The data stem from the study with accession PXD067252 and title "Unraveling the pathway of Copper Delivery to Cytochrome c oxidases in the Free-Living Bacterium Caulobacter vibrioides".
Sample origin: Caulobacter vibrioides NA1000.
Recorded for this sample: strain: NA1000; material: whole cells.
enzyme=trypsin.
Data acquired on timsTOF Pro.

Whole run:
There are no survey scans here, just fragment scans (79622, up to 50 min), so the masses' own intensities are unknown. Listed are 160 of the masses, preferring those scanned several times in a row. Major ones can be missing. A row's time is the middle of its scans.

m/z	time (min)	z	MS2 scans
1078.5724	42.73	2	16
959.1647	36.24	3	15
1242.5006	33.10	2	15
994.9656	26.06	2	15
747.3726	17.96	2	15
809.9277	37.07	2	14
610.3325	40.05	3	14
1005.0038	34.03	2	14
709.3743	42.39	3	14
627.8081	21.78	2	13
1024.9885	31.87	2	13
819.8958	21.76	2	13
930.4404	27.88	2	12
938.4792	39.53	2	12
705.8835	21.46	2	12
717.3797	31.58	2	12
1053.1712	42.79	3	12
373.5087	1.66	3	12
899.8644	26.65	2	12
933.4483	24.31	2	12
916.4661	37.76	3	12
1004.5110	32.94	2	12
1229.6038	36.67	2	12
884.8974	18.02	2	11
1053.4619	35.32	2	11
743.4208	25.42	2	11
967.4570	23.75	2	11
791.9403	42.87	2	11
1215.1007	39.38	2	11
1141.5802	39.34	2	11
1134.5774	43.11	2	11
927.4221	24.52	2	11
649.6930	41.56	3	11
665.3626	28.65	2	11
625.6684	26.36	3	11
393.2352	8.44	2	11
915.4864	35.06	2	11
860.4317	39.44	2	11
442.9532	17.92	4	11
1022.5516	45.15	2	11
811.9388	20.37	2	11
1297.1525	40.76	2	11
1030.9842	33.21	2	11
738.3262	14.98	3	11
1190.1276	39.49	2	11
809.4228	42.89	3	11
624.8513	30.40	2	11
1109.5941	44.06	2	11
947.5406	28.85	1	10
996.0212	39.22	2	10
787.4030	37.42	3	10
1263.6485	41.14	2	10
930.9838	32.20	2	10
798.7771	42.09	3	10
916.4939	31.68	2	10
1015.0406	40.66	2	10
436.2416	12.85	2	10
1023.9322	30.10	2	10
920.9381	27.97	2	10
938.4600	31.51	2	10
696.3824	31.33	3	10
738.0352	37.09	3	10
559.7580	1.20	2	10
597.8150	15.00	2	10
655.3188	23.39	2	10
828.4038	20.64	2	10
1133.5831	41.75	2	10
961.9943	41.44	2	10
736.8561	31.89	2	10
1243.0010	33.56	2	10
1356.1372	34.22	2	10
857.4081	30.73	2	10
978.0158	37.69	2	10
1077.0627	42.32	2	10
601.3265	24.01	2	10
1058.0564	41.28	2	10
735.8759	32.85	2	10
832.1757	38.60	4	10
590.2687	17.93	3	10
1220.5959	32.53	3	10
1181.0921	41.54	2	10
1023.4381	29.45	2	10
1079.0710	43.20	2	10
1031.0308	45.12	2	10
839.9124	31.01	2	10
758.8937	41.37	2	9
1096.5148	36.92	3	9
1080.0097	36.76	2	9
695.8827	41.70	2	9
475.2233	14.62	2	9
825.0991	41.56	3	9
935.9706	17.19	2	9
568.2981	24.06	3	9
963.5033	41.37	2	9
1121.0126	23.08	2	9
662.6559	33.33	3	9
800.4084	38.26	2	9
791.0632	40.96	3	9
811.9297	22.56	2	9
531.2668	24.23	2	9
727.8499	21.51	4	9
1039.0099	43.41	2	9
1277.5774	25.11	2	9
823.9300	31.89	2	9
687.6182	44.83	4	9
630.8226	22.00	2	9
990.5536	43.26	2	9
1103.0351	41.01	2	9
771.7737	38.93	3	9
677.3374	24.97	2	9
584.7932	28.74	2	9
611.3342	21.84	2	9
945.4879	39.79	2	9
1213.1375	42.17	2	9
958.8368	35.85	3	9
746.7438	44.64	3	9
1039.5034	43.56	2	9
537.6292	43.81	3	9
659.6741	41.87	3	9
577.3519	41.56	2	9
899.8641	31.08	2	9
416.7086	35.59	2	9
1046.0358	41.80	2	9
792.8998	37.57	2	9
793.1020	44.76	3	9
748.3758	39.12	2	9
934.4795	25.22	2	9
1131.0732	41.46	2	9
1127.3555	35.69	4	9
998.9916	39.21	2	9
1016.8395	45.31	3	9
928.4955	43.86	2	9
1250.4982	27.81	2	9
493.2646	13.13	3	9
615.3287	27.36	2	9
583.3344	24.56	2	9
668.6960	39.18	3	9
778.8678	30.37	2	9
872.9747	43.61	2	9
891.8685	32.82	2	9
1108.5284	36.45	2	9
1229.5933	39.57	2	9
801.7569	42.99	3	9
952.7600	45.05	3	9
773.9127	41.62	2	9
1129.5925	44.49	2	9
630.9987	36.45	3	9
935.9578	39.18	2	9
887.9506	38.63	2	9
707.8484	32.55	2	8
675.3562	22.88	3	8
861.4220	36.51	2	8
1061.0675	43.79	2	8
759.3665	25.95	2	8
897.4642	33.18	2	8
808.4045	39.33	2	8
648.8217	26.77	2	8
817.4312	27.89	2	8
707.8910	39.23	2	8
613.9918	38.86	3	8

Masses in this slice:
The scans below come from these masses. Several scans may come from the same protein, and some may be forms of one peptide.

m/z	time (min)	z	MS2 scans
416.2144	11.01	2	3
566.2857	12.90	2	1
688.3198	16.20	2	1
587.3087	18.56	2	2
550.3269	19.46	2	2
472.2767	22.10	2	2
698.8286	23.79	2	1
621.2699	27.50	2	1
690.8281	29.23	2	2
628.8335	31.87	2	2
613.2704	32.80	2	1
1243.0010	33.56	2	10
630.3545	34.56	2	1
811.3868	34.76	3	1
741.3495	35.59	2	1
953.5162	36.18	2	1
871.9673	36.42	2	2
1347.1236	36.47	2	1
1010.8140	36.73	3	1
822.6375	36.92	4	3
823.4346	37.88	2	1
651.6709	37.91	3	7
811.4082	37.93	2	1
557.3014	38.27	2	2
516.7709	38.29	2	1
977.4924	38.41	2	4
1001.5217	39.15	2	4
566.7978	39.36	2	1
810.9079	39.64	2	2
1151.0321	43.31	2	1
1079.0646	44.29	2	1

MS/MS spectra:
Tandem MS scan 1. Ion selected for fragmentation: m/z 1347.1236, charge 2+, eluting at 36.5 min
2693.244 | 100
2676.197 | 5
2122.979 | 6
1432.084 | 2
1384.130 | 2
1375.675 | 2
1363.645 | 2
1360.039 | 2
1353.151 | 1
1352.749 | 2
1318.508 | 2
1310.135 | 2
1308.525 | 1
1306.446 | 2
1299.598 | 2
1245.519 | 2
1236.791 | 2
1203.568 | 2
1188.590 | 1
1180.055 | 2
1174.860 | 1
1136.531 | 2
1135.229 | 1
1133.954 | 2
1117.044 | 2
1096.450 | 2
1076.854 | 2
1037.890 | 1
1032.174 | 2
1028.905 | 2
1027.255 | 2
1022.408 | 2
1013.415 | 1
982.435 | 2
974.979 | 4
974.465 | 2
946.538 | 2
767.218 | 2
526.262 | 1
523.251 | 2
Identified fragments:
y4: 526.262
y10: 1245.519
y19: 2122.979
prec: 2693.244
Best match: VGDALDPNTQIGPAVSEDQMETSYR, low
From: Alpha-ketoglutaric semialdehyde dehydrogenase xylA (xylA, A0A0H3C801), if the peptide is right

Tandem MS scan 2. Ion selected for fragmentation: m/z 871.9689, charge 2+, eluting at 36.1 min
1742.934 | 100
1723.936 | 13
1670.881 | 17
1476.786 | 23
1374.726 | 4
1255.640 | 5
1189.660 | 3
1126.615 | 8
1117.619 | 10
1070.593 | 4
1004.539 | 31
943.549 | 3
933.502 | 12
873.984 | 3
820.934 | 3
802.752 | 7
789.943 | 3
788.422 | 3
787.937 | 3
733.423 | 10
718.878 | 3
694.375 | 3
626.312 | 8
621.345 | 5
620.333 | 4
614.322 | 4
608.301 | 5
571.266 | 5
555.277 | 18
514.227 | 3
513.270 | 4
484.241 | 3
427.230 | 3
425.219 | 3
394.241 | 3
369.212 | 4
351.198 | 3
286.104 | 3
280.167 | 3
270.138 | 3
Identified fragments:
b4-H2O: 351.198
b4: 369.212
internal-PVTAD: 484.241
b6: 555.277
b7-H2O: 608.301
y5: 620.333
b7: 626.312
y6: 733.423
y15++: 787.937
y8: 933.502
y9: 1004.539
y10: 1117.619
y13: 1374.726
prec: 1742.934
Best match: APVTADAIAAELETSKR, high
From: DeoR-family transcriptional regulator (CCNA_02397, A0A0H3CAJ7)

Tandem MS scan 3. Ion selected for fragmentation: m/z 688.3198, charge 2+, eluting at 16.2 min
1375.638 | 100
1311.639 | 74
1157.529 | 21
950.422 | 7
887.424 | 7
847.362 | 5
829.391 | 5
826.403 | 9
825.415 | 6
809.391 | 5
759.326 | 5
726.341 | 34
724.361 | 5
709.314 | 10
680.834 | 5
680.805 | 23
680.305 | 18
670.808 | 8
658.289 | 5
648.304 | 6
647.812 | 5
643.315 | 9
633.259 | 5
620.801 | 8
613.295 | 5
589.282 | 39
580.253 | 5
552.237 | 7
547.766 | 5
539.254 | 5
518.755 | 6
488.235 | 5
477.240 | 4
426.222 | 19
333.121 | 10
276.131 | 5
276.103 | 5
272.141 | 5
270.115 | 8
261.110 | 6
Identified fragments:
b3: 276.131
internal-GM(ox)Q: 333.121
y3: 426.222
y7++: 477.240
internal-HYHN: 552.237
y4: 589.282
y5-NH3: 709.314
y5: 726.341
y6: 825.415
b8: 950.422
y9: 1157.529
prec: 1375.638
Best match: AFGM(ox)QVHYHNR, high
From: Gluconate 2-dehydrogenase/glyoxylate reductase/hydroxypyruvate reductase (CCNA_03838, A0A0H3CE75)

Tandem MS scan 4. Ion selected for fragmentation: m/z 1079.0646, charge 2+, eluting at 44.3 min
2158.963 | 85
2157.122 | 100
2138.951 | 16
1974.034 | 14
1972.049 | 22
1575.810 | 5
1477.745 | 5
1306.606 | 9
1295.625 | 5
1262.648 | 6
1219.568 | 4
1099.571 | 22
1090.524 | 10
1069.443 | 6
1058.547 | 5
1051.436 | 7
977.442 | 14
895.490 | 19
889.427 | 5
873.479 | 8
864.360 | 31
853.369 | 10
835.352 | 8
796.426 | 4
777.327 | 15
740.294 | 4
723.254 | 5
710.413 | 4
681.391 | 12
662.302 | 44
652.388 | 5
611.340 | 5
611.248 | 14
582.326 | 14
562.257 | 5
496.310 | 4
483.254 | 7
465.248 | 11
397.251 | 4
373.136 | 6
Identified fragments:
b5-H2O: 465.248
b5: 483.254
internal-PTVVV: 496.310
y5: 562.257
b6: 582.326
internal-PTVVVD: 611.340
b7: 681.391
b8: 796.426
y8: 889.427
b9: 895.490
b10: 1058.547
y10: 1099.571
y11: 1262.648
y14: 1575.810
y18: 1972.049
prec: 2157.122
Best match: GQPTVVVDVYPIDLVQSDGR, fairly high
From: DUF2849 domain-containing protein (CCNA_01176, A0A0H3C8U1)

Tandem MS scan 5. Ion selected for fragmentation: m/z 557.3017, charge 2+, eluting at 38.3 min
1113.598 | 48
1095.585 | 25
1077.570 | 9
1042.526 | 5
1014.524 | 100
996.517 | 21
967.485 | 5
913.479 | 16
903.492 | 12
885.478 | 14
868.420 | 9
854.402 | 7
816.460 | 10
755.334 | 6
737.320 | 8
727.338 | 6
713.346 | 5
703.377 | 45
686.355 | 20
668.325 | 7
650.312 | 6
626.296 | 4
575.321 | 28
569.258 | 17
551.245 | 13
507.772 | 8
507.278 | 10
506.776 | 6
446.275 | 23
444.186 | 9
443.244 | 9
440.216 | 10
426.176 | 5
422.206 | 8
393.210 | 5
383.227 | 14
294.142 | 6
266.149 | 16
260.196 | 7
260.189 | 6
Identified fragments:
y2: 260.196
b4-H2O: 393.210
internal-QEW-H2O: 426.176
internal-ES(-h2o)IQ: 440.216
y7++: 443.244
internal-QEW: 444.186
y3: 446.275
y4: 575.321
b6-H2O: 650.312
b6: 668.325
y5-NH3: 686.355
y5: 703.377
y6: 816.460
b7: 854.402
y7: 885.478
b8: 967.485
y8-H2O: 996.517
y8: 1014.524
prec: 1113.598
Best match: VES(-h2o)IQEWLK, low; alternatively VE(-h2o)SIQEWLK, very low
From: Small ribosomal subunit protein bS16 (rpsP, B8GVS9)

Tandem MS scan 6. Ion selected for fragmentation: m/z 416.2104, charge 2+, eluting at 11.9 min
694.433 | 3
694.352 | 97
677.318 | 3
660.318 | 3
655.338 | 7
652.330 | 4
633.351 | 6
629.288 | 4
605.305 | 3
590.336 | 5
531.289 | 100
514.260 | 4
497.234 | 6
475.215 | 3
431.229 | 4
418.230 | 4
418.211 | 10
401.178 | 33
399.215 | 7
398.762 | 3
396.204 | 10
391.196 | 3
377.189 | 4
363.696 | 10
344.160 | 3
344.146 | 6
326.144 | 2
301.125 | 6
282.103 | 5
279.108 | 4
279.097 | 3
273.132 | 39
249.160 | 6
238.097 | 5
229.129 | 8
Identified fragments:
a2: 273.132
b2: 301.125
y3-NH3: 344.160
internal-YIGG: 391.196
b3-H2O: 396.204
y4-NH3: 401.178
y4: 418.211
y5-NH3: 514.260
y5: 531.289
y6-NH3: 677.318
y6: 694.352
Best match: HYIGGER, fairly high
From: Alpha-ketoglutaric semialdehyde dehydrogenase xylA (xylA, A0A0H3C801)

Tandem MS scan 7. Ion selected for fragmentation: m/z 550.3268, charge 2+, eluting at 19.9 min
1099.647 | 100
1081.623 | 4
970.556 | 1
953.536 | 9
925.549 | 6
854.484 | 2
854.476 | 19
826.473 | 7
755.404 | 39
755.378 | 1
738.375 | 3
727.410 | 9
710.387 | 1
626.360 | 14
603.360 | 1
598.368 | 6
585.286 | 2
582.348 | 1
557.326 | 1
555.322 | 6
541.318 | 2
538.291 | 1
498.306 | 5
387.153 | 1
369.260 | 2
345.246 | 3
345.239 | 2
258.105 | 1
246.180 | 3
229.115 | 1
Identified fragments:
y2: 246.180
y3: 345.246
b3: 369.260
internal-EGAE: 387.153
b4: 498.306
b5-NH3: 538.291
prec-H2O++: 541.318
b5: 555.322
a6: 598.368
b6: 626.360
a7: 727.410
b7-NH3: 738.375
b7: 755.404
a8: 826.473
b8: 854.476
y9-H2O: 925.549
b9: 953.536
prec: 1099.647
Best match: RIVEGAEVVK, high
From: Gluconate 2-dehydrogenase/glyoxylate reductase/hydroxypyruvate reductase (CCNA_03838, A0A0H3CE75)

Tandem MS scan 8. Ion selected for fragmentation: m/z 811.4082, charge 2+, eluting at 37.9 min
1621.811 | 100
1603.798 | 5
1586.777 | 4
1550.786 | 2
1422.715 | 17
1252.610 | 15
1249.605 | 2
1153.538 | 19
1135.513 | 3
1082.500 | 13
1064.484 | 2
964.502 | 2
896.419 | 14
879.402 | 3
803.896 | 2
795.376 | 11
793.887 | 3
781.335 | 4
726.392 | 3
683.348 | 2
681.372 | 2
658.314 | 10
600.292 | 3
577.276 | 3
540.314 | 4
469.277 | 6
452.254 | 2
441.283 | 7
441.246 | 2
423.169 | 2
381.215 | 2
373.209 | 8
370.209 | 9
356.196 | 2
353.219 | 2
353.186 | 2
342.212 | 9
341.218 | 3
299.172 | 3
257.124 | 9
Identified fragments:
b3: 257.124
internal-QGL: 299.172
internal-GLVA: 341.218
a4: 342.212
b4-NH3: 353.186
b4: 370.209
y3: 373.209
a5: 441.283
b5-NH3: 452.254
b5: 469.277
b6: 540.314
y10++: 577.276
y6: 658.314
y12++: 683.348
b7: 726.392
y7: 795.376
y8-NH3: 879.402
y8: 896.419
b9: 964.502
y9-H2O: 1064.484
y9: 1082.500
y10: 1153.538
b12: 1249.605
y11: 1252.610
y13: 1422.715
y14: 1550.786
prec: 1621.811
Best match: AQGLVAWTHGNNPEK, high
From: Small ribosomal subunit protein bS16 (rpsP, B8GVS9)

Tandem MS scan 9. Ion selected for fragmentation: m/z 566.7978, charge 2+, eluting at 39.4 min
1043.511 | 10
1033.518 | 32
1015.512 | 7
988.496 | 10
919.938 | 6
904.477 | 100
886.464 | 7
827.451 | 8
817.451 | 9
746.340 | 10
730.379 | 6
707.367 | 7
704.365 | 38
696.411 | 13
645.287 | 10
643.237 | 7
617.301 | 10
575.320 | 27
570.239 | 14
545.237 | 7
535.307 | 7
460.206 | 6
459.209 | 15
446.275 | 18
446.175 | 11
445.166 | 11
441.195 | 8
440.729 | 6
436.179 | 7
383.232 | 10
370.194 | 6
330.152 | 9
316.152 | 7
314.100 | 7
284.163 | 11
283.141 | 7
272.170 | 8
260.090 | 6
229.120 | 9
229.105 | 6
Identified fragments:
b2: 229.120
b3: 316.152
y3: 446.275
internal-ESIQ(deam): 459.209
y4: 575.320
y5: 704.365
y6: 817.451
y7-H2O: 886.464
y7: 904.477
y8-H2O: 1015.512
y8: 1033.518
Best match: VESIQ(deam)EWLK, high
From: Small ribosomal subunit protein bS16 (rpsP, B8GVS9)

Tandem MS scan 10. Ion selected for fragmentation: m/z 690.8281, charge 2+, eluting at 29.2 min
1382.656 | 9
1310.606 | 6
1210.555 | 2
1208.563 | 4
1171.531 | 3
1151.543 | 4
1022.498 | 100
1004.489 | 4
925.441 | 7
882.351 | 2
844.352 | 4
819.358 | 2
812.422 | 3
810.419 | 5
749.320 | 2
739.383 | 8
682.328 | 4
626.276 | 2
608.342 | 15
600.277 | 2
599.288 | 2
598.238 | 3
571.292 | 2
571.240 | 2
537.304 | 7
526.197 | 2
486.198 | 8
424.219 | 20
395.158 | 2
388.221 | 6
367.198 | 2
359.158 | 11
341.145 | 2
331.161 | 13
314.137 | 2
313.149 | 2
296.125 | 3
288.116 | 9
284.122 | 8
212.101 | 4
Identified fragments:
b3-H2O: 212.101
internal-GEP: 284.122
a4: 331.161
b4-H2O: 341.145
b4: 359.158
y3: 367.198
y4: 424.219
y5: 537.304
b6: 571.240
internal-PDAMAI: 599.288
y6: 608.342
y7: 739.383
y8: 810.419
b9: 844.352
y9: 925.441
y10-H2O: 1004.489
y10: 1022.498
y11: 1151.543
y12: 1208.563
Best match: ATGEPDAMAIGYGK, high
From: Acetyl-coenzyme A carboxylase carboxyl transferase subunit beta (accD, B8H660)

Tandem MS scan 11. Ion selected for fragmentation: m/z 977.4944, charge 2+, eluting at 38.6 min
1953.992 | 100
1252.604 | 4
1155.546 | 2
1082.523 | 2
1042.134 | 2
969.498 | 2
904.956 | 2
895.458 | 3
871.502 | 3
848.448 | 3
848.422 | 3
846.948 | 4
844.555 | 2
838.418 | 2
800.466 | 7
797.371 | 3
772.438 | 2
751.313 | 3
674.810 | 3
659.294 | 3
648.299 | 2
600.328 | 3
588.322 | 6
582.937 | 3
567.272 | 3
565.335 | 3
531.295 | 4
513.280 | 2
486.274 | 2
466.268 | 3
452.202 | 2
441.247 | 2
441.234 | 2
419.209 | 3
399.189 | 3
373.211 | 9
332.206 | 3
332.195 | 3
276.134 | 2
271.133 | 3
Identified fragments:
b3: 332.195
y3: 373.211
b5-H2O: 513.280
b5: 531.295
b6: 588.322
y6: 659.294
b8: 800.466
y16-H2O++: 838.418
b9: 871.502
y17-NH3++: 895.458
prec: 1953.992
Best match: FLAAQGLVAWTHGNN(deam)PEK, very low; alternatively FLAAQGLVAWTHGN(deam)NPEK, very low; alternatively FLAAQGLVAWTHGNNPEK with an M+1 precursor, very low
From: Small ribosomal subunit protein bS16 (rpsP, B8GVS9), if the peptide is right

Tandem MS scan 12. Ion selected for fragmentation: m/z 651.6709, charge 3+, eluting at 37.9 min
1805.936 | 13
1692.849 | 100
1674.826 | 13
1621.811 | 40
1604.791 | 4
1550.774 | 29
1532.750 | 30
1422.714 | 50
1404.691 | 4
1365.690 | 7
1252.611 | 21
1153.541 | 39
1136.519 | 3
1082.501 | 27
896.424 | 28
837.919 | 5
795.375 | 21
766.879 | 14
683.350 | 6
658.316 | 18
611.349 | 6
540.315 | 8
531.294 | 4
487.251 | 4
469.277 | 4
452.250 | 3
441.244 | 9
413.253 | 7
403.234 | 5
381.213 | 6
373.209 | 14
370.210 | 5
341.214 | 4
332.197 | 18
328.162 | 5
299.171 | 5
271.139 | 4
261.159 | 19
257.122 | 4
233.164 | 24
Against scan 8, the neutral mass is about 331.19 Da heavier. Shared peaks include scan 8's y7, y8, y9, y10, y11, y12++, y13 and y14.
Identified fragments:
a2: 233.164
internal-AQG: 257.122
b2: 261.159
internal-AAQ: 271.139
internal-QGL: 299.171
internal-AAQG: 328.162
b3: 332.197
internal-AQGL: 370.210
y3: 373.209
b4: 403.234
y4: 487.251
b5: 531.294
y6: 658.316
y12++: 683.350
y14-H2O++: 766.879
y7: 795.375
y16-H2O++: 837.919
y8: 896.424
y9: 1082.501
y10-NH3: 1136.519
y10: 1153.541
y11: 1252.611
y12: 1365.690
y13: 1422.714
y14-H2O: 1532.750
y14: 1550.774
y15-NH3: 1604.791
y15: 1621.811
y16-H2O: 1674.826
y16: 1692.849
y17: 1805.936
Best match: FLAAQGLVAWTHGNNPEK, high
From: Small ribosomal subunit protein bS16 (rpsP, B8GVS9)

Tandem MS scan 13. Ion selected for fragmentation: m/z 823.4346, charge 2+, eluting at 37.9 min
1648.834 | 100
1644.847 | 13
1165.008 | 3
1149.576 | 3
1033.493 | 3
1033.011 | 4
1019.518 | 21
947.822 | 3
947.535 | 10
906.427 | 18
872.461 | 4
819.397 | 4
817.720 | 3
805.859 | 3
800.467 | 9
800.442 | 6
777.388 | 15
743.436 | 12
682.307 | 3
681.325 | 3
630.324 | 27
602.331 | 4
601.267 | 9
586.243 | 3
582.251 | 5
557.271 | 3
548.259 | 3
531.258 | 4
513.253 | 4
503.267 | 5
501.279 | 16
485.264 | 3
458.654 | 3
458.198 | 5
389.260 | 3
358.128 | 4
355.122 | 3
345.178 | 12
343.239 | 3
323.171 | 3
Identified fragments:
b5-H2O: 582.251
b6-H2O: 681.325
b6-NH3: 682.307
y7: 743.436
y8: 800.467
y9: 947.535
Best match: INNEEVFGPVASTIR, low
From: Alpha-ketoglutaric semialdehyde dehydrogenase xylA (xylA, A0A0H3C801), if the peptide is right

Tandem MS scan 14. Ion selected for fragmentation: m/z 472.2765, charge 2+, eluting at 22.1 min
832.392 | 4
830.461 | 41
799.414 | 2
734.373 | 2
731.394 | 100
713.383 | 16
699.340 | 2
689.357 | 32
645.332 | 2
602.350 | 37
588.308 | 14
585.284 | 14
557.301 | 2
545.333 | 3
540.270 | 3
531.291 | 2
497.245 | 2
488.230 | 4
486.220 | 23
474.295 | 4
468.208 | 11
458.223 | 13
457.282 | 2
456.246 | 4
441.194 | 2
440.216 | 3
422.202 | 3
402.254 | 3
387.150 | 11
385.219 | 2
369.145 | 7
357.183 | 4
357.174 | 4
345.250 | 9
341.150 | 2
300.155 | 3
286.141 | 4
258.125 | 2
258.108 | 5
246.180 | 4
Identified fragments:
y2: 246.180
internal-EGA: 258.108
internal-VEG: 286.141
internal-AEV: 300.155
y3: 345.250
internal-VEGA: 357.174
internal-EGAE: 387.150
y4: 474.295
y5: 545.333
y6: 602.350
y7-H2O: 713.383
y7: 731.394
y8: 830.461
Best match: IVEGAEVVK, high
From: Gluconate 2-dehydrogenase/glyoxylate reductase/hydroxypyruvate reductase (CCNA_03838, A0A0H3CE75)

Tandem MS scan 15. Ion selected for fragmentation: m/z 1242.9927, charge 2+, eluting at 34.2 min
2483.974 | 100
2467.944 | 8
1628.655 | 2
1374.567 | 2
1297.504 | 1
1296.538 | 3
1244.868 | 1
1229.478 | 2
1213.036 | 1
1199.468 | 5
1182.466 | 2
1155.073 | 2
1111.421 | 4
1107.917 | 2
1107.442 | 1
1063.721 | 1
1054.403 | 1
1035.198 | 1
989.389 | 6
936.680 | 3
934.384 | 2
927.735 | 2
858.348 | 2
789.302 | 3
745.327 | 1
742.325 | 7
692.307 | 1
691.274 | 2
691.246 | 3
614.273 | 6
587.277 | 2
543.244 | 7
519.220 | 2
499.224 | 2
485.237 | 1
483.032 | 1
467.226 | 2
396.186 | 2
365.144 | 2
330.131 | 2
Identified fragments: nothing assigned
Best match: none found

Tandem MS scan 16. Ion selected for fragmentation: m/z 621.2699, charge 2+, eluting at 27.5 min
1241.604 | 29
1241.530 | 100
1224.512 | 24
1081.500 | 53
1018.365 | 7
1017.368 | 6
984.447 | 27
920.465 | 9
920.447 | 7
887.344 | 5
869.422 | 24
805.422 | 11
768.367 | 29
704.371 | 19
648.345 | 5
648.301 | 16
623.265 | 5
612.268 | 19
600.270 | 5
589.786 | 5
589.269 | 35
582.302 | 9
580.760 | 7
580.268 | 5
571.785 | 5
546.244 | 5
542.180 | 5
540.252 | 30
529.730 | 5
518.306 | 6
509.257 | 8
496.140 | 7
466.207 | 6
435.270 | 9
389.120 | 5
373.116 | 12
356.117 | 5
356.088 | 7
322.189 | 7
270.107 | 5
Identified fragments:
y2: 322.189
b3: 373.116
y3: 435.270
y4-CH4SO: 518.306
y4: 582.302
prec-CH4SO++: 589.269
prec-H2O++: 612.268
y6-CH4SO: 704.371
y6: 768.367
y7-CH4SO: 805.422
y7: 869.422
y8-CH4SO: 920.447
y8: 984.447
y9: 1081.500
prec: 1241.530
Best match: C(cam)PDTGEM(ox)IFR, high
From: Acetyl-coenzyme A carboxylase carboxyl transferase subunit beta (accD, B8H660)

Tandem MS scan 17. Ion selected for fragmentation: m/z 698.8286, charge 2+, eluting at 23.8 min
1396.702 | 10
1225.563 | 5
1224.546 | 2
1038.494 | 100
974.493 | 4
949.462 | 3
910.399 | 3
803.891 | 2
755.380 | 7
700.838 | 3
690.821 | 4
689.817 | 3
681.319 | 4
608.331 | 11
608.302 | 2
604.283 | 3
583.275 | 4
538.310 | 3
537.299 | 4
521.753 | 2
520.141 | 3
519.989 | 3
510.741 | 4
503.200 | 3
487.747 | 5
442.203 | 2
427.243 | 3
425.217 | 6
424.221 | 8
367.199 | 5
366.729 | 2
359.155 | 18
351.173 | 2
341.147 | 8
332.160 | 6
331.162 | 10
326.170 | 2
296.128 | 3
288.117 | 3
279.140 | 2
Compared with scan 10, this peptide measures about 16.00 Da heavier. Recurring here: that scan's b4, y3, y4, y5 and y6. Moved by the same mass: that scan's y7 to 755.380, y10 to 1038.494, y12 to 1224.546.
Identified fragments:
internal-TGE: 288.117
a4: 331.162
b4-H2O: 341.147
b4: 359.155
y3: 367.199
y4: 424.221
y10-H2O++: 510.741
y5: 537.299
y6: 608.331
prec-H2O++: 689.817
y7: 755.380
y10-CH4SO: 974.493
y10: 1038.494
y12: 1224.546
Best match: ATGEPDAM(ox)AIGYGK, high
From: Acetyl-coenzyme A carboxylase carboxyl transferase subunit beta (accD, B8H660)

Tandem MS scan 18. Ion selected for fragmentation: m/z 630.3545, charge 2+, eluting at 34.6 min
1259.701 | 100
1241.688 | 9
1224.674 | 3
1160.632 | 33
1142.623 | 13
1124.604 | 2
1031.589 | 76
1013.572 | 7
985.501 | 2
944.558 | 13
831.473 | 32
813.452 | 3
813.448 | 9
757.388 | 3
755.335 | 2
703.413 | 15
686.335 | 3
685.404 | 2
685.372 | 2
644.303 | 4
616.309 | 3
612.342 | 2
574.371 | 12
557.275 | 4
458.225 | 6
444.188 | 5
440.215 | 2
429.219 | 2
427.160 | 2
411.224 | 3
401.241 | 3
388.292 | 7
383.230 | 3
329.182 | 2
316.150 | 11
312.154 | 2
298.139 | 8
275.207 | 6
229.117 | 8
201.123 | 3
Compared with scan 9, the neutral mass is about 127.11 Da heavier. The peaks in common include that scan's b2 and b3. Shifted by that mass: that scan's y5 to 831.473 (y6 here), y6 to 944.558 (y7 here), y7 to 1031.589 (y8 here), y8 to 1160.632 (y9 here).
Identified fragments:
a2: 201.123
b2: 229.117
y2: 275.207
b3-H2O: 298.139
b3: 316.150
internal-SIQ: 329.182
y3: 388.292
b4-H2O: 411.224
internal-QEW: 444.188
internal-ESIQ: 458.225
internal-IQEW: 557.275
y4: 574.371
y5-H2O: 685.404
b6: 686.335
y5: 703.413
y6: 831.473
y7: 944.558
b8: 985.501
y8-H2O: 1013.572
y8: 1031.589
y9-H2O: 1142.623
y9: 1160.632
prec: 1259.701
Best match: VESIQEWLKK, high
From: Small ribosomal subunit protein bS16 (rpsP, B8GVS9)

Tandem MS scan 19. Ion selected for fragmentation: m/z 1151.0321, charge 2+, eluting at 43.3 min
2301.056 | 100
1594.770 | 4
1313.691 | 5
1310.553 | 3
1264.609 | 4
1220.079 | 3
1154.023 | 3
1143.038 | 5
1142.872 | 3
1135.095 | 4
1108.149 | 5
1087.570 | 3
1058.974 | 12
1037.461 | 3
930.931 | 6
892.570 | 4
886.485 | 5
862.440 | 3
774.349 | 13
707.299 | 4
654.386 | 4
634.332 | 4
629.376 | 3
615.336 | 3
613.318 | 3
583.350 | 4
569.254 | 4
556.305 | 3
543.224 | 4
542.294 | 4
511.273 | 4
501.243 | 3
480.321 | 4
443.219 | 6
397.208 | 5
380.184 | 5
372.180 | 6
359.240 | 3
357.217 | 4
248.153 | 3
Identified fragments:
y3: 359.240
b4: 443.219
b5: 556.305
b6: 613.318
y5: 634.332
y7: 862.440
b9: 1037.461
y17++: 1058.974
y10: 1264.609
prec: 2301.056
Best match: IAEELGC(cam)TYWESLDQM(ox)LAR, fairly high
From: Gluconate 2-dehydrogenase/glyoxylate reductase/hydroxypyruvate reductase (CCNA_03838, A0A0H3CE75)

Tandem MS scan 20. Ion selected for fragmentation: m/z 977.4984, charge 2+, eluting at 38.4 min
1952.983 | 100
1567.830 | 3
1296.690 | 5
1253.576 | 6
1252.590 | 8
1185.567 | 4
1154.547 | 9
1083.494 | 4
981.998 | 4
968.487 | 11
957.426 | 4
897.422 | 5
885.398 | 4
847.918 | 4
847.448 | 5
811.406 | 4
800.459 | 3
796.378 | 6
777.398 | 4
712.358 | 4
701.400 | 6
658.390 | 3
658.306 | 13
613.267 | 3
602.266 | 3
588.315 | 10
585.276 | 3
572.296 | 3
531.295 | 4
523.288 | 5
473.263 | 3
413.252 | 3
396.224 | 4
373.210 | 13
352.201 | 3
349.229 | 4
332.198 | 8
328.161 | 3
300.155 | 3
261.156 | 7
Identified fragments:
b2: 261.156
internal-AAQG: 328.161
b3: 332.198
y3: 373.210
b5: 531.295
b6: 588.315
b7: 701.400
y13++: 712.358
b8: 800.459
y8: 897.422
prec-H2O++: 968.487
y9: 1083.494
y11: 1253.576
Best match: FLAAQGLVAWTHGNN(deam)PEK, very low; alternatively FLAAQGLVAWTHGN(deam)NPEK, very low
From: Small ribosomal subunit protein bS16 (rpsP, B8GVS9), if the peptide is right

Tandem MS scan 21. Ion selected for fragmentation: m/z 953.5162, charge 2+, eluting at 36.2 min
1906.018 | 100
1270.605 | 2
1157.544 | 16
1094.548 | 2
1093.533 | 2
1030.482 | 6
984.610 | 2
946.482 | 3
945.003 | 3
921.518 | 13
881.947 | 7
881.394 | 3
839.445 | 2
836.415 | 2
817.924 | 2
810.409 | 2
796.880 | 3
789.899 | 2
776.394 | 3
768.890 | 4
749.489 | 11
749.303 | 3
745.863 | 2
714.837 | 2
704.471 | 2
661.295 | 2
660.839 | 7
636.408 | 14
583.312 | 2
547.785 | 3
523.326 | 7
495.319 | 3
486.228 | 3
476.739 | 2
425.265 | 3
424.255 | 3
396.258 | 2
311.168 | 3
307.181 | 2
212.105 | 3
Identified fragments:
b3-H2O: 307.181
a4: 396.258
b4: 424.255
b5: 523.326
b6: 636.408
b7: 749.489
y8: 776.394
y16-H2O++: 839.445
prec-CH4SO++: 921.518
prec-NH3++: 945.003
y11-CH4SO: 1093.533
y11: 1157.544
y12: 1270.605
prec: 1906.018
Best match: LPNVVLLPHM(ox)GSATVEGR, fairly high
From: Gluconate 2-dehydrogenase/glyoxylate reductase/hydroxypyruvate reductase (CCNA_03838, A0A0H3CE75)

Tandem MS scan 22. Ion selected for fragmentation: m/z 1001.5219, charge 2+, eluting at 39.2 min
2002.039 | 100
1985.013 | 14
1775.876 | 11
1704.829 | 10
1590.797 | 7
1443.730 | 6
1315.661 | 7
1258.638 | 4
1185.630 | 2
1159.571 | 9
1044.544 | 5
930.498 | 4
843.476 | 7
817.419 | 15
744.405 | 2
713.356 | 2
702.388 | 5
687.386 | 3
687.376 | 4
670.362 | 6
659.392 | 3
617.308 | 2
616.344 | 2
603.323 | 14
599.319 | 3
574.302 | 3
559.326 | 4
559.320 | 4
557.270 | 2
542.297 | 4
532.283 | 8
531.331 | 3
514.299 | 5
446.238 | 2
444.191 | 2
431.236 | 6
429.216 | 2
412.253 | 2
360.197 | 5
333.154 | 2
Identified fragments:
internal-ANF: 333.154
y3: 360.197
b4: 412.253
y4: 431.236
internal-IANF: 446.238
a5: 531.331
y5: 532.283
b5-NH3: 542.297
b5: 559.326
b6-NH3: 599.319
y6: 603.323
b6: 616.344
a7: 659.392
b7-NH3: 670.362
b7: 687.386
y7: 702.388
y15-H2O++: 713.356
b8: 744.405
y8: 817.419
b9: 843.476
y9: 930.498
y10: 1044.544
y11: 1159.571
b12: 1185.630
y12: 1258.638
y13: 1315.661
y15: 1443.730
y16: 1590.797
y17: 1704.829
y18: 1775.876
prec: 2002.039
Best match: LIANFGAGVDNIDVATANAR, high
From: Gluconate 2-dehydrogenase/glyoxylate reductase/hydroxypyruvate reductase (CCNA_03838, A0A0H3CE75)

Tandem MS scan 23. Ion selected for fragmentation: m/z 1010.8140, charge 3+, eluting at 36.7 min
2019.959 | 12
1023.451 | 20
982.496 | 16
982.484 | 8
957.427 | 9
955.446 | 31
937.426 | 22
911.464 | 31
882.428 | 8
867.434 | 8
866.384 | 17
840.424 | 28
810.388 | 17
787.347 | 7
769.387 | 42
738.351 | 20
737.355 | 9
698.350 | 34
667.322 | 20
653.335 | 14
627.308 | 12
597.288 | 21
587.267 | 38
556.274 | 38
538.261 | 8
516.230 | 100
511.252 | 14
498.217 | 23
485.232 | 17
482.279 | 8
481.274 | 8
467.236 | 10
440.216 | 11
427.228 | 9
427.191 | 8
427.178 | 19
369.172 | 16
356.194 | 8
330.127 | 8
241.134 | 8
Identified fragments:
y3-H2O: 330.127
internal-PAAEA: 440.216
b6: 485.232
y5-H2O: 498.217
y5: 516.230
b7-H2O: 538.261
b7: 556.274
y6: 587.267
internal-PAVEEA: 597.288
b8: 627.308
b9: 698.350
b10: 769.387
y8: 787.347
b11: 840.424
b12: 911.464
y10-H2O: 937.426
y10: 955.446
b13: 982.496
Best match: AAAAEAAAAAAAAPAVEEAPAEEAPAAEAPAEEA, fairly high
From: Small ribosomal subunit protein bS16 (rpsP, B8GVS9)

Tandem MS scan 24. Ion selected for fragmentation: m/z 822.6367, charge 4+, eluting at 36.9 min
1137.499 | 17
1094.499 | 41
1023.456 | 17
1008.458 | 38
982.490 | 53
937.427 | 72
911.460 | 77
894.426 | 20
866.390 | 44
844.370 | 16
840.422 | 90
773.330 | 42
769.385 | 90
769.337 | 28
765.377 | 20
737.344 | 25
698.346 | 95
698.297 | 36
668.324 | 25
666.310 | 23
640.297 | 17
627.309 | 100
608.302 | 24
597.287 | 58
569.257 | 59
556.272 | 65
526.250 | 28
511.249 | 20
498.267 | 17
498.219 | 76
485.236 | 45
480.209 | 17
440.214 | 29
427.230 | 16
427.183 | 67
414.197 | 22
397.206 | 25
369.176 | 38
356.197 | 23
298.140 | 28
Compared with scan 23, this peptide measures about 257.10 Da heavier. Recurring here: that scan's b6, b7, b8, b9, b10, b11, b12 and b13. Moved by the same mass: that scan's y5 to 773.330 (y8 here), y6 to 844.370 (y9 here).
Identified fragments:
internal-EAP: 298.140
internal-EAPA: 369.176
internal-PAVE: 397.206
b5: 414.197
internal-EEAP: 427.183
internal-PAAEA: 440.214
b6: 485.236
internal-PAEEA: 498.219
internal-PAVEE: 526.250
b7: 556.272
internal-PAEEAA: 569.257
internal-PAVEEA: 597.287
b8: 627.309
b9: 698.346
b10: 769.385
y8: 773.330
b11: 840.422
y9: 844.370
b12: 911.460
b13: 982.490
Best match: AAAAEAAAAAAAAPAVEEAPAEEAPAAEAPAEEAAEG, fairly high
From: Small ribosomal subunit protein bS16 (rpsP, B8GVS9)

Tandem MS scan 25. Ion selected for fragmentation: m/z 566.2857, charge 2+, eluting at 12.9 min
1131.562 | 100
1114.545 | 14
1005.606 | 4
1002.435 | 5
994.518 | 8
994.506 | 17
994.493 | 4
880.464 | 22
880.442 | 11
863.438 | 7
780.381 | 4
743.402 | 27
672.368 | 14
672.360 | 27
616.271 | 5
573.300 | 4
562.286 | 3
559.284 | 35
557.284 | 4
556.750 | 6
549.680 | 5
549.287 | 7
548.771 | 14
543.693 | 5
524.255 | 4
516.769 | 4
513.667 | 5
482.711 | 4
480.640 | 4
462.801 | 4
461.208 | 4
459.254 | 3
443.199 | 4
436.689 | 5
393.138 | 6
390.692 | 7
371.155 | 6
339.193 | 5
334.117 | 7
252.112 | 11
Identified fragments:
b2: 252.112
b3-H2O: 371.155
prec-H2O++: 557.284
y5: 559.284
y6: 672.368
y7: 743.402
y8-NH3: 863.438
y8: 880.464
y9: 994.506
prec: 1131.562
Best match: HNHALPEASR, high
From: Urease accessory protein UreH-like transmembrane domain-containing protein (CCNA_00322, A0A0H3C6I5)

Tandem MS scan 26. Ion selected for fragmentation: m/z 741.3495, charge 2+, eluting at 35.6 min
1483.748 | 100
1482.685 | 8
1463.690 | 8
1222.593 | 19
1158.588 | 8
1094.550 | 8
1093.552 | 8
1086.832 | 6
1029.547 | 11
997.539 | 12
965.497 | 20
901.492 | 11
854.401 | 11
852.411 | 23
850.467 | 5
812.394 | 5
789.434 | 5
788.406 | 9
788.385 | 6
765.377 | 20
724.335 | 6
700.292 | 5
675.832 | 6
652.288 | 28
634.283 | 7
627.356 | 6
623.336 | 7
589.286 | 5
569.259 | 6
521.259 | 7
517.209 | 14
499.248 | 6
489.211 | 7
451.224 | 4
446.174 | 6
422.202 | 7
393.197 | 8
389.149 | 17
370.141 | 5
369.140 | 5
Identified fragments:
b3: 389.149
y3: 393.197
b4: 446.174
a5: 489.211
b5: 517.209
y4: 521.259
y5: 652.288
y12++: 675.832
b7-NH3: 700.292
y6: 765.377
y7-CH4SO: 788.406
b8-H2O: 812.394
y7: 852.411
y8-CH4SO: 901.492
y8: 965.497
y10: 1093.552
y10 isotope: 1094.550
y11: 1222.593
Best match: MQEGALSLMQM(ox)AR, fairly high
From: Acetyl-coenzyme A carboxylase carboxyl transferase subunit beta (accD, B8H660)

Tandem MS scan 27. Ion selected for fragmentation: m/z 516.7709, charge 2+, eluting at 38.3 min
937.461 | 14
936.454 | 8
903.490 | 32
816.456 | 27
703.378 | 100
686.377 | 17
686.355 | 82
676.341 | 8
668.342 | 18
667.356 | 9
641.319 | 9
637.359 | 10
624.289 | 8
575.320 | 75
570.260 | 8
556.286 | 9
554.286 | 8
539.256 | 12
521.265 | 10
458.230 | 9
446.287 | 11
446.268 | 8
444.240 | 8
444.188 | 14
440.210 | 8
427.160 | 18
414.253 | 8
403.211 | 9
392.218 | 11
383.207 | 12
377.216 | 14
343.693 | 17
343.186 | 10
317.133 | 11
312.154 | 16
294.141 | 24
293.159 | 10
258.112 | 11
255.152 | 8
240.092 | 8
Identified fragments:
b3-H2O: 312.154
y5-H2O++: 343.186
b4-H2O: 440.210
internal-QEW: 444.188
y3: 446.268
b4: 458.230
y4: 575.320
y5-NH3: 686.355
y5: 703.378
y6: 816.456
y7: 903.490
Best match: ESIQEWLK, high
From: Small ribosomal subunit protein bS16 (rpsP, B8GVS9)

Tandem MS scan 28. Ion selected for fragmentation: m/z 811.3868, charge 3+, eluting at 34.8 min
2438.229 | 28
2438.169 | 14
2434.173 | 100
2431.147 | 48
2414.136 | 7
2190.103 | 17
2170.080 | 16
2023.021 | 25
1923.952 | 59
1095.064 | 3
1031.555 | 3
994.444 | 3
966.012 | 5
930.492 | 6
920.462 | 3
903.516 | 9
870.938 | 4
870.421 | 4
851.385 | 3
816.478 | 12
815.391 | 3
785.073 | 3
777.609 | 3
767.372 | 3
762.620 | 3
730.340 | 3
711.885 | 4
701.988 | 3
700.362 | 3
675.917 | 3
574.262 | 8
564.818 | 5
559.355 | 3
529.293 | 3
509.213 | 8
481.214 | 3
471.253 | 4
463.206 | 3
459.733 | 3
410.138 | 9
Identified fragments:
b3: 410.138
a4: 481.214
b4: 509.213
y5: 559.355
y10++: 564.818
y9: 1031.555
y17: 1923.952
y18: 2023.021
y19: 2170.080
Best match: M(ox)DFVSVNC(cam)PHTPATYHLLSAR, fairly high
From: Gluconate 2-dehydrogenase/glyoxylate reductase/hydroxypyruvate reductase (CCNA_03838, A0A0H3CE75)

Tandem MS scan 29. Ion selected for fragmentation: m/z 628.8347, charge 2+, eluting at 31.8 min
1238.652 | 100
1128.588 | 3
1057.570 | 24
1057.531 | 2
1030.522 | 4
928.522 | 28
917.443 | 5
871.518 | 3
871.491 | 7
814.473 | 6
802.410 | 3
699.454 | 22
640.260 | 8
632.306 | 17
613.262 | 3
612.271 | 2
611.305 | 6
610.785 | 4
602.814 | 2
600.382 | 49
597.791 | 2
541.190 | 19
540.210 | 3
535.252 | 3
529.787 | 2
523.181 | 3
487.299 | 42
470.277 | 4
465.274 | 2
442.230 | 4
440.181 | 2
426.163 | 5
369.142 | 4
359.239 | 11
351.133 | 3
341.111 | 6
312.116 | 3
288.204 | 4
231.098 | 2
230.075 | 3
Identified fragments:
internal-GGD: 230.075
y2: 288.204
b3-NH3: 312.116
y3: 359.239
b4-NH3: 369.142
b5-NH3: 426.163
y4-NH3: 470.277
y4: 487.299
b6-H2O: 540.210
b6-NH3: 541.190
y5: 600.382
b7-NH3: 640.260
y6: 699.454
y7: 814.473
y8: 871.491
y9: 928.522
y10: 1057.570
y11: 1128.588
Best match: QAEGGDVIQALR, high
From: DUF2849 domain-containing protein (CCNA_01176, A0A0H3C8U1)

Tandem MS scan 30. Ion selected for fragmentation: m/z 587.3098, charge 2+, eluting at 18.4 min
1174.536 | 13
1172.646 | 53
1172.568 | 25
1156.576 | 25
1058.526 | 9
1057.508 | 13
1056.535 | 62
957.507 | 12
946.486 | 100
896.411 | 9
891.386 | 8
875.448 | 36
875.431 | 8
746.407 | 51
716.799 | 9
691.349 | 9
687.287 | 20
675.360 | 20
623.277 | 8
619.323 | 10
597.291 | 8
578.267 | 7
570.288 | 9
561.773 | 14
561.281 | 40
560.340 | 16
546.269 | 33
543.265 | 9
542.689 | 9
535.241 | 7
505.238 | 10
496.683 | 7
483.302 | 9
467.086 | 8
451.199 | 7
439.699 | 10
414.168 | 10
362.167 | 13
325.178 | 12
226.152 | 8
Identified fragments:
y5: 560.340
y6: 675.360
y7: 746.407
y8: 875.448
b9-H2O: 896.411
y9: 946.486
y10-H2O: 1056.535
y10-NH3: 1057.508
Best match: VQAEADAQTIK, high
From: Beta-lactamase family protein (CCNA_03183, A0A0H3CE61)

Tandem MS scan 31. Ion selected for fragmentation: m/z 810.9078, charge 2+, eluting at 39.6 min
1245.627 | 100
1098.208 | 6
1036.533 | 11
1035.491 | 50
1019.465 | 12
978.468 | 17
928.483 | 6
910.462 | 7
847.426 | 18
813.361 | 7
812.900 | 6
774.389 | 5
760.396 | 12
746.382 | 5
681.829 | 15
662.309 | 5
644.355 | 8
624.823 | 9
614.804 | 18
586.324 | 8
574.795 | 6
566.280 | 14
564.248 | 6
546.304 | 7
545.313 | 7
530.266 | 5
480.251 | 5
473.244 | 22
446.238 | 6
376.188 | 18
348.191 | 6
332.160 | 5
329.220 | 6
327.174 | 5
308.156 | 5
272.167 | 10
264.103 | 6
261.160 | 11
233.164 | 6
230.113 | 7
Identified fragments:
a2: 233.164
b2: 261.160
a3: 348.191
b3: 376.188
y4: 446.238
b4: 473.244
y11-NH3++: 566.280
y11++: 574.795
b5: 586.324
y12-NH3++: 614.804
y7: 760.396
b7: 774.389
y8: 847.426
y9: 978.468
y10: 1035.491
y12: 1245.627
Best match: IFDPLGMSNTVSSPR, high
From: Beta-lactamase family protein (CCNA_03183, A0A0H3CE61)

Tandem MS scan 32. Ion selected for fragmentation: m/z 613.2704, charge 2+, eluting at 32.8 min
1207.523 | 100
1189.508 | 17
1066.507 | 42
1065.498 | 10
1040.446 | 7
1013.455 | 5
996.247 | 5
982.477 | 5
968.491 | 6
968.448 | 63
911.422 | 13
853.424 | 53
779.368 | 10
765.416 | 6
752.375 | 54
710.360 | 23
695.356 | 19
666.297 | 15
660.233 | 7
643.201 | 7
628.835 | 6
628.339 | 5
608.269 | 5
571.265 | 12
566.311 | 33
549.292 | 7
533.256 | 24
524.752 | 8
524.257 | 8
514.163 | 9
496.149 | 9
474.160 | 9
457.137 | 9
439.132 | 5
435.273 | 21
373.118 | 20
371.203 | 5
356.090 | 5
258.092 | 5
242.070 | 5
Against scan 16, this peptide measures about 16.00 Da lighter. Recurring here: that scan's b3 and y3. Shifted by that mass: that scan's y4 to 566.311, y6 to 752.375, y7 to 853.424, y8 to 968.448, y9 to 1065.498.
Identified fragments:
b2: 258.092
b3: 373.118
y3: 435.273
b4: 474.160
y9-H2O++: 524.257
y9++: 533.256
y4-NH3: 549.292
y4: 566.311
b6: 660.233
y5: 695.356
y6: 752.375
y7: 853.424
y8: 968.448
y9: 1065.498
Best match: C(cam)PDTGEMIFR, high
From: Acetyl-coenzyme A carboxylase carboxyl transferase subunit beta (accD, B8H660)

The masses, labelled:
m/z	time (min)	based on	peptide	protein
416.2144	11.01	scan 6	HYIGGER	xylA
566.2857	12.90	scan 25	HNHALPEASR	Urease accessory protein UreH-like transmembrane domain-containing protein (A0A0H3C6I5)
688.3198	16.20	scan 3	AFGM(ox)QVHYHNR	Gluconate 2-dehydrogenase/glyoxylate reductase/hydroxypyruvate reductase (A0A0H3CE75)
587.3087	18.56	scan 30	VQAEADAQTIK	Beta-lactamase family protein (A0A0H3CE61)
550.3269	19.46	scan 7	RIVEGAEVVK	Gluconate 2-dehydrogenase/glyoxylate reductase/hydroxypyruvate reductase (A0A0H3CE75)
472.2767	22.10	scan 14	IVEGAEVVK	Gluconate 2-dehydrogenase/glyoxylate reductase/hydroxypyruvate reductase (A0A0H3CE75)
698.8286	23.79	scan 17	ATGEPDAM(ox)AIGYGK	accD
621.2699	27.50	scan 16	C(cam)PDTGEM(ox)IFR	accD
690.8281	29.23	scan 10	ATGEPDAMAIGYGK	accD
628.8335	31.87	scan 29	QAEGGDVIQALR	DUF2849 domain-containing protein (A0A0H3C8U1)
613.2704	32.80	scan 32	C(cam)PDTGEMIFR	accD
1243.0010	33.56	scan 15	not assigned	-
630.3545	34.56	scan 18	VESIQEWLKK	rpsP
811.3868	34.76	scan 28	M(ox)DFVSVNC(cam)PHTPATYHLLSAR	Gluconate 2-dehydrogenase/glyoxylate reductase/hydroxypyruvate reductase (A0A0H3CE75)
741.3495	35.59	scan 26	MQEGALSLMQM(ox)AR	accD
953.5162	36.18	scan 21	LPNVVLLPHM(ox)GSATVEGR	Gluconate 2-dehydrogenase/glyoxylate reductase/hydroxypyruvate reductase (A0A0H3CE75)
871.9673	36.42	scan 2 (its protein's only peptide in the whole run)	APVTADAIAAELETSKR	DeoR-family transcriptional regulator (A0A0H3CAJ7) (rests on one peptide)
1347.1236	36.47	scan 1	VGDALDPNTQIGPAVSEDQMETSYR (uncertain)	xylA, if the peptide is right
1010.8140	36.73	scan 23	AAAAEAAAAAAAAPAVEEAPAEEAPAAEAPAEEA	rpsP
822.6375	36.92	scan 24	AAAAEAAAAAAAAPAVEEAPAEEAPAAEAPAEEAAEG	rpsP
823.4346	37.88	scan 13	INNEEVFGPVASTIR (uncertain)	xylA, if the peptide is right
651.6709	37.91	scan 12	FLAAQGLVAWTHGNNPEK	rpsP
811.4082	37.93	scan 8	AQGLVAWTHGNNPEK	rpsP
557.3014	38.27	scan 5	VES(-h2o)IQEWLK (site uncertain)	rpsP
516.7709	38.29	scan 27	ESIQEWLK	rpsP
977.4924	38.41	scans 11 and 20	FLAAQGLVAWTHGNN(deam)PEK (only a guess)	rpsP, if the peptide is right
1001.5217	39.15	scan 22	LIANFGAGVDNIDVATANAR	Gluconate 2-dehydrogenase/glyoxylate reductase/hydroxypyruvate reductase (A0A0H3CE75)
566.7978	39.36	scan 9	VESIQ(deam)EWLK	rpsP
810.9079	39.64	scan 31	IFDPLGMSNTVSSPR	Beta-lactamase family protein (A0A0H3CE61)
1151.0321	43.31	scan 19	IAEELGC(cam)TYWESLDQM(ox)LAR	Gluconate 2-dehydrogenase/glyoxylate reductase/hydroxypyruvate reductase (A0A0H3CE75)
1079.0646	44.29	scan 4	GQPTVVVDVYPIDLVQSDGR	DUF2849 domain-containing protein (A0A0H3C8U1)

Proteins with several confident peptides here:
- Scans 3, 7, 14, 19, 21, 22 and 28: 7 peptides of Gluconate 2-dehydrogenase/glyoxylate reductase/hydroxypyruvate reductase (CCNA_03838, A0A0H3CE75). These scans cover residues 74-93, 122-131, 171-181, 188-227 and 282-299 of its 328 residues.
- Scans 4 and 29: 2 peptides of DUF2849 domain-containing protein (CCNA_01176, A0A0H3C8U1). These scans cover residues 47-66 and 90-101 of its 119 residues.
- Scans 5, 8, 9, 12, 18, 23, 24 and 27: 7 peptides of Small ribosomal subunit protein bS16 (rpsP, B8GVS9). These scans cover residues 55-64, 75-92 and 129-165 of its 165 residues. Scans 11 and 20 may belong here too.
- Scans 10, 16, 17, 26 and 32: 3 peptides of Acetyl-coenzyme A carboxylase carboxyl transferase subunit beta (accD, B8H660). These scans cover residues 49-58, 122-135 and 188-200 of its 307 residues.
- Scans 30 and 31: 2 peptides of Beta-lactamase family protein (CCNA_03183, A0A0H3CE61). These scans cover residues 214-228 and 407-417 of its 536 residues.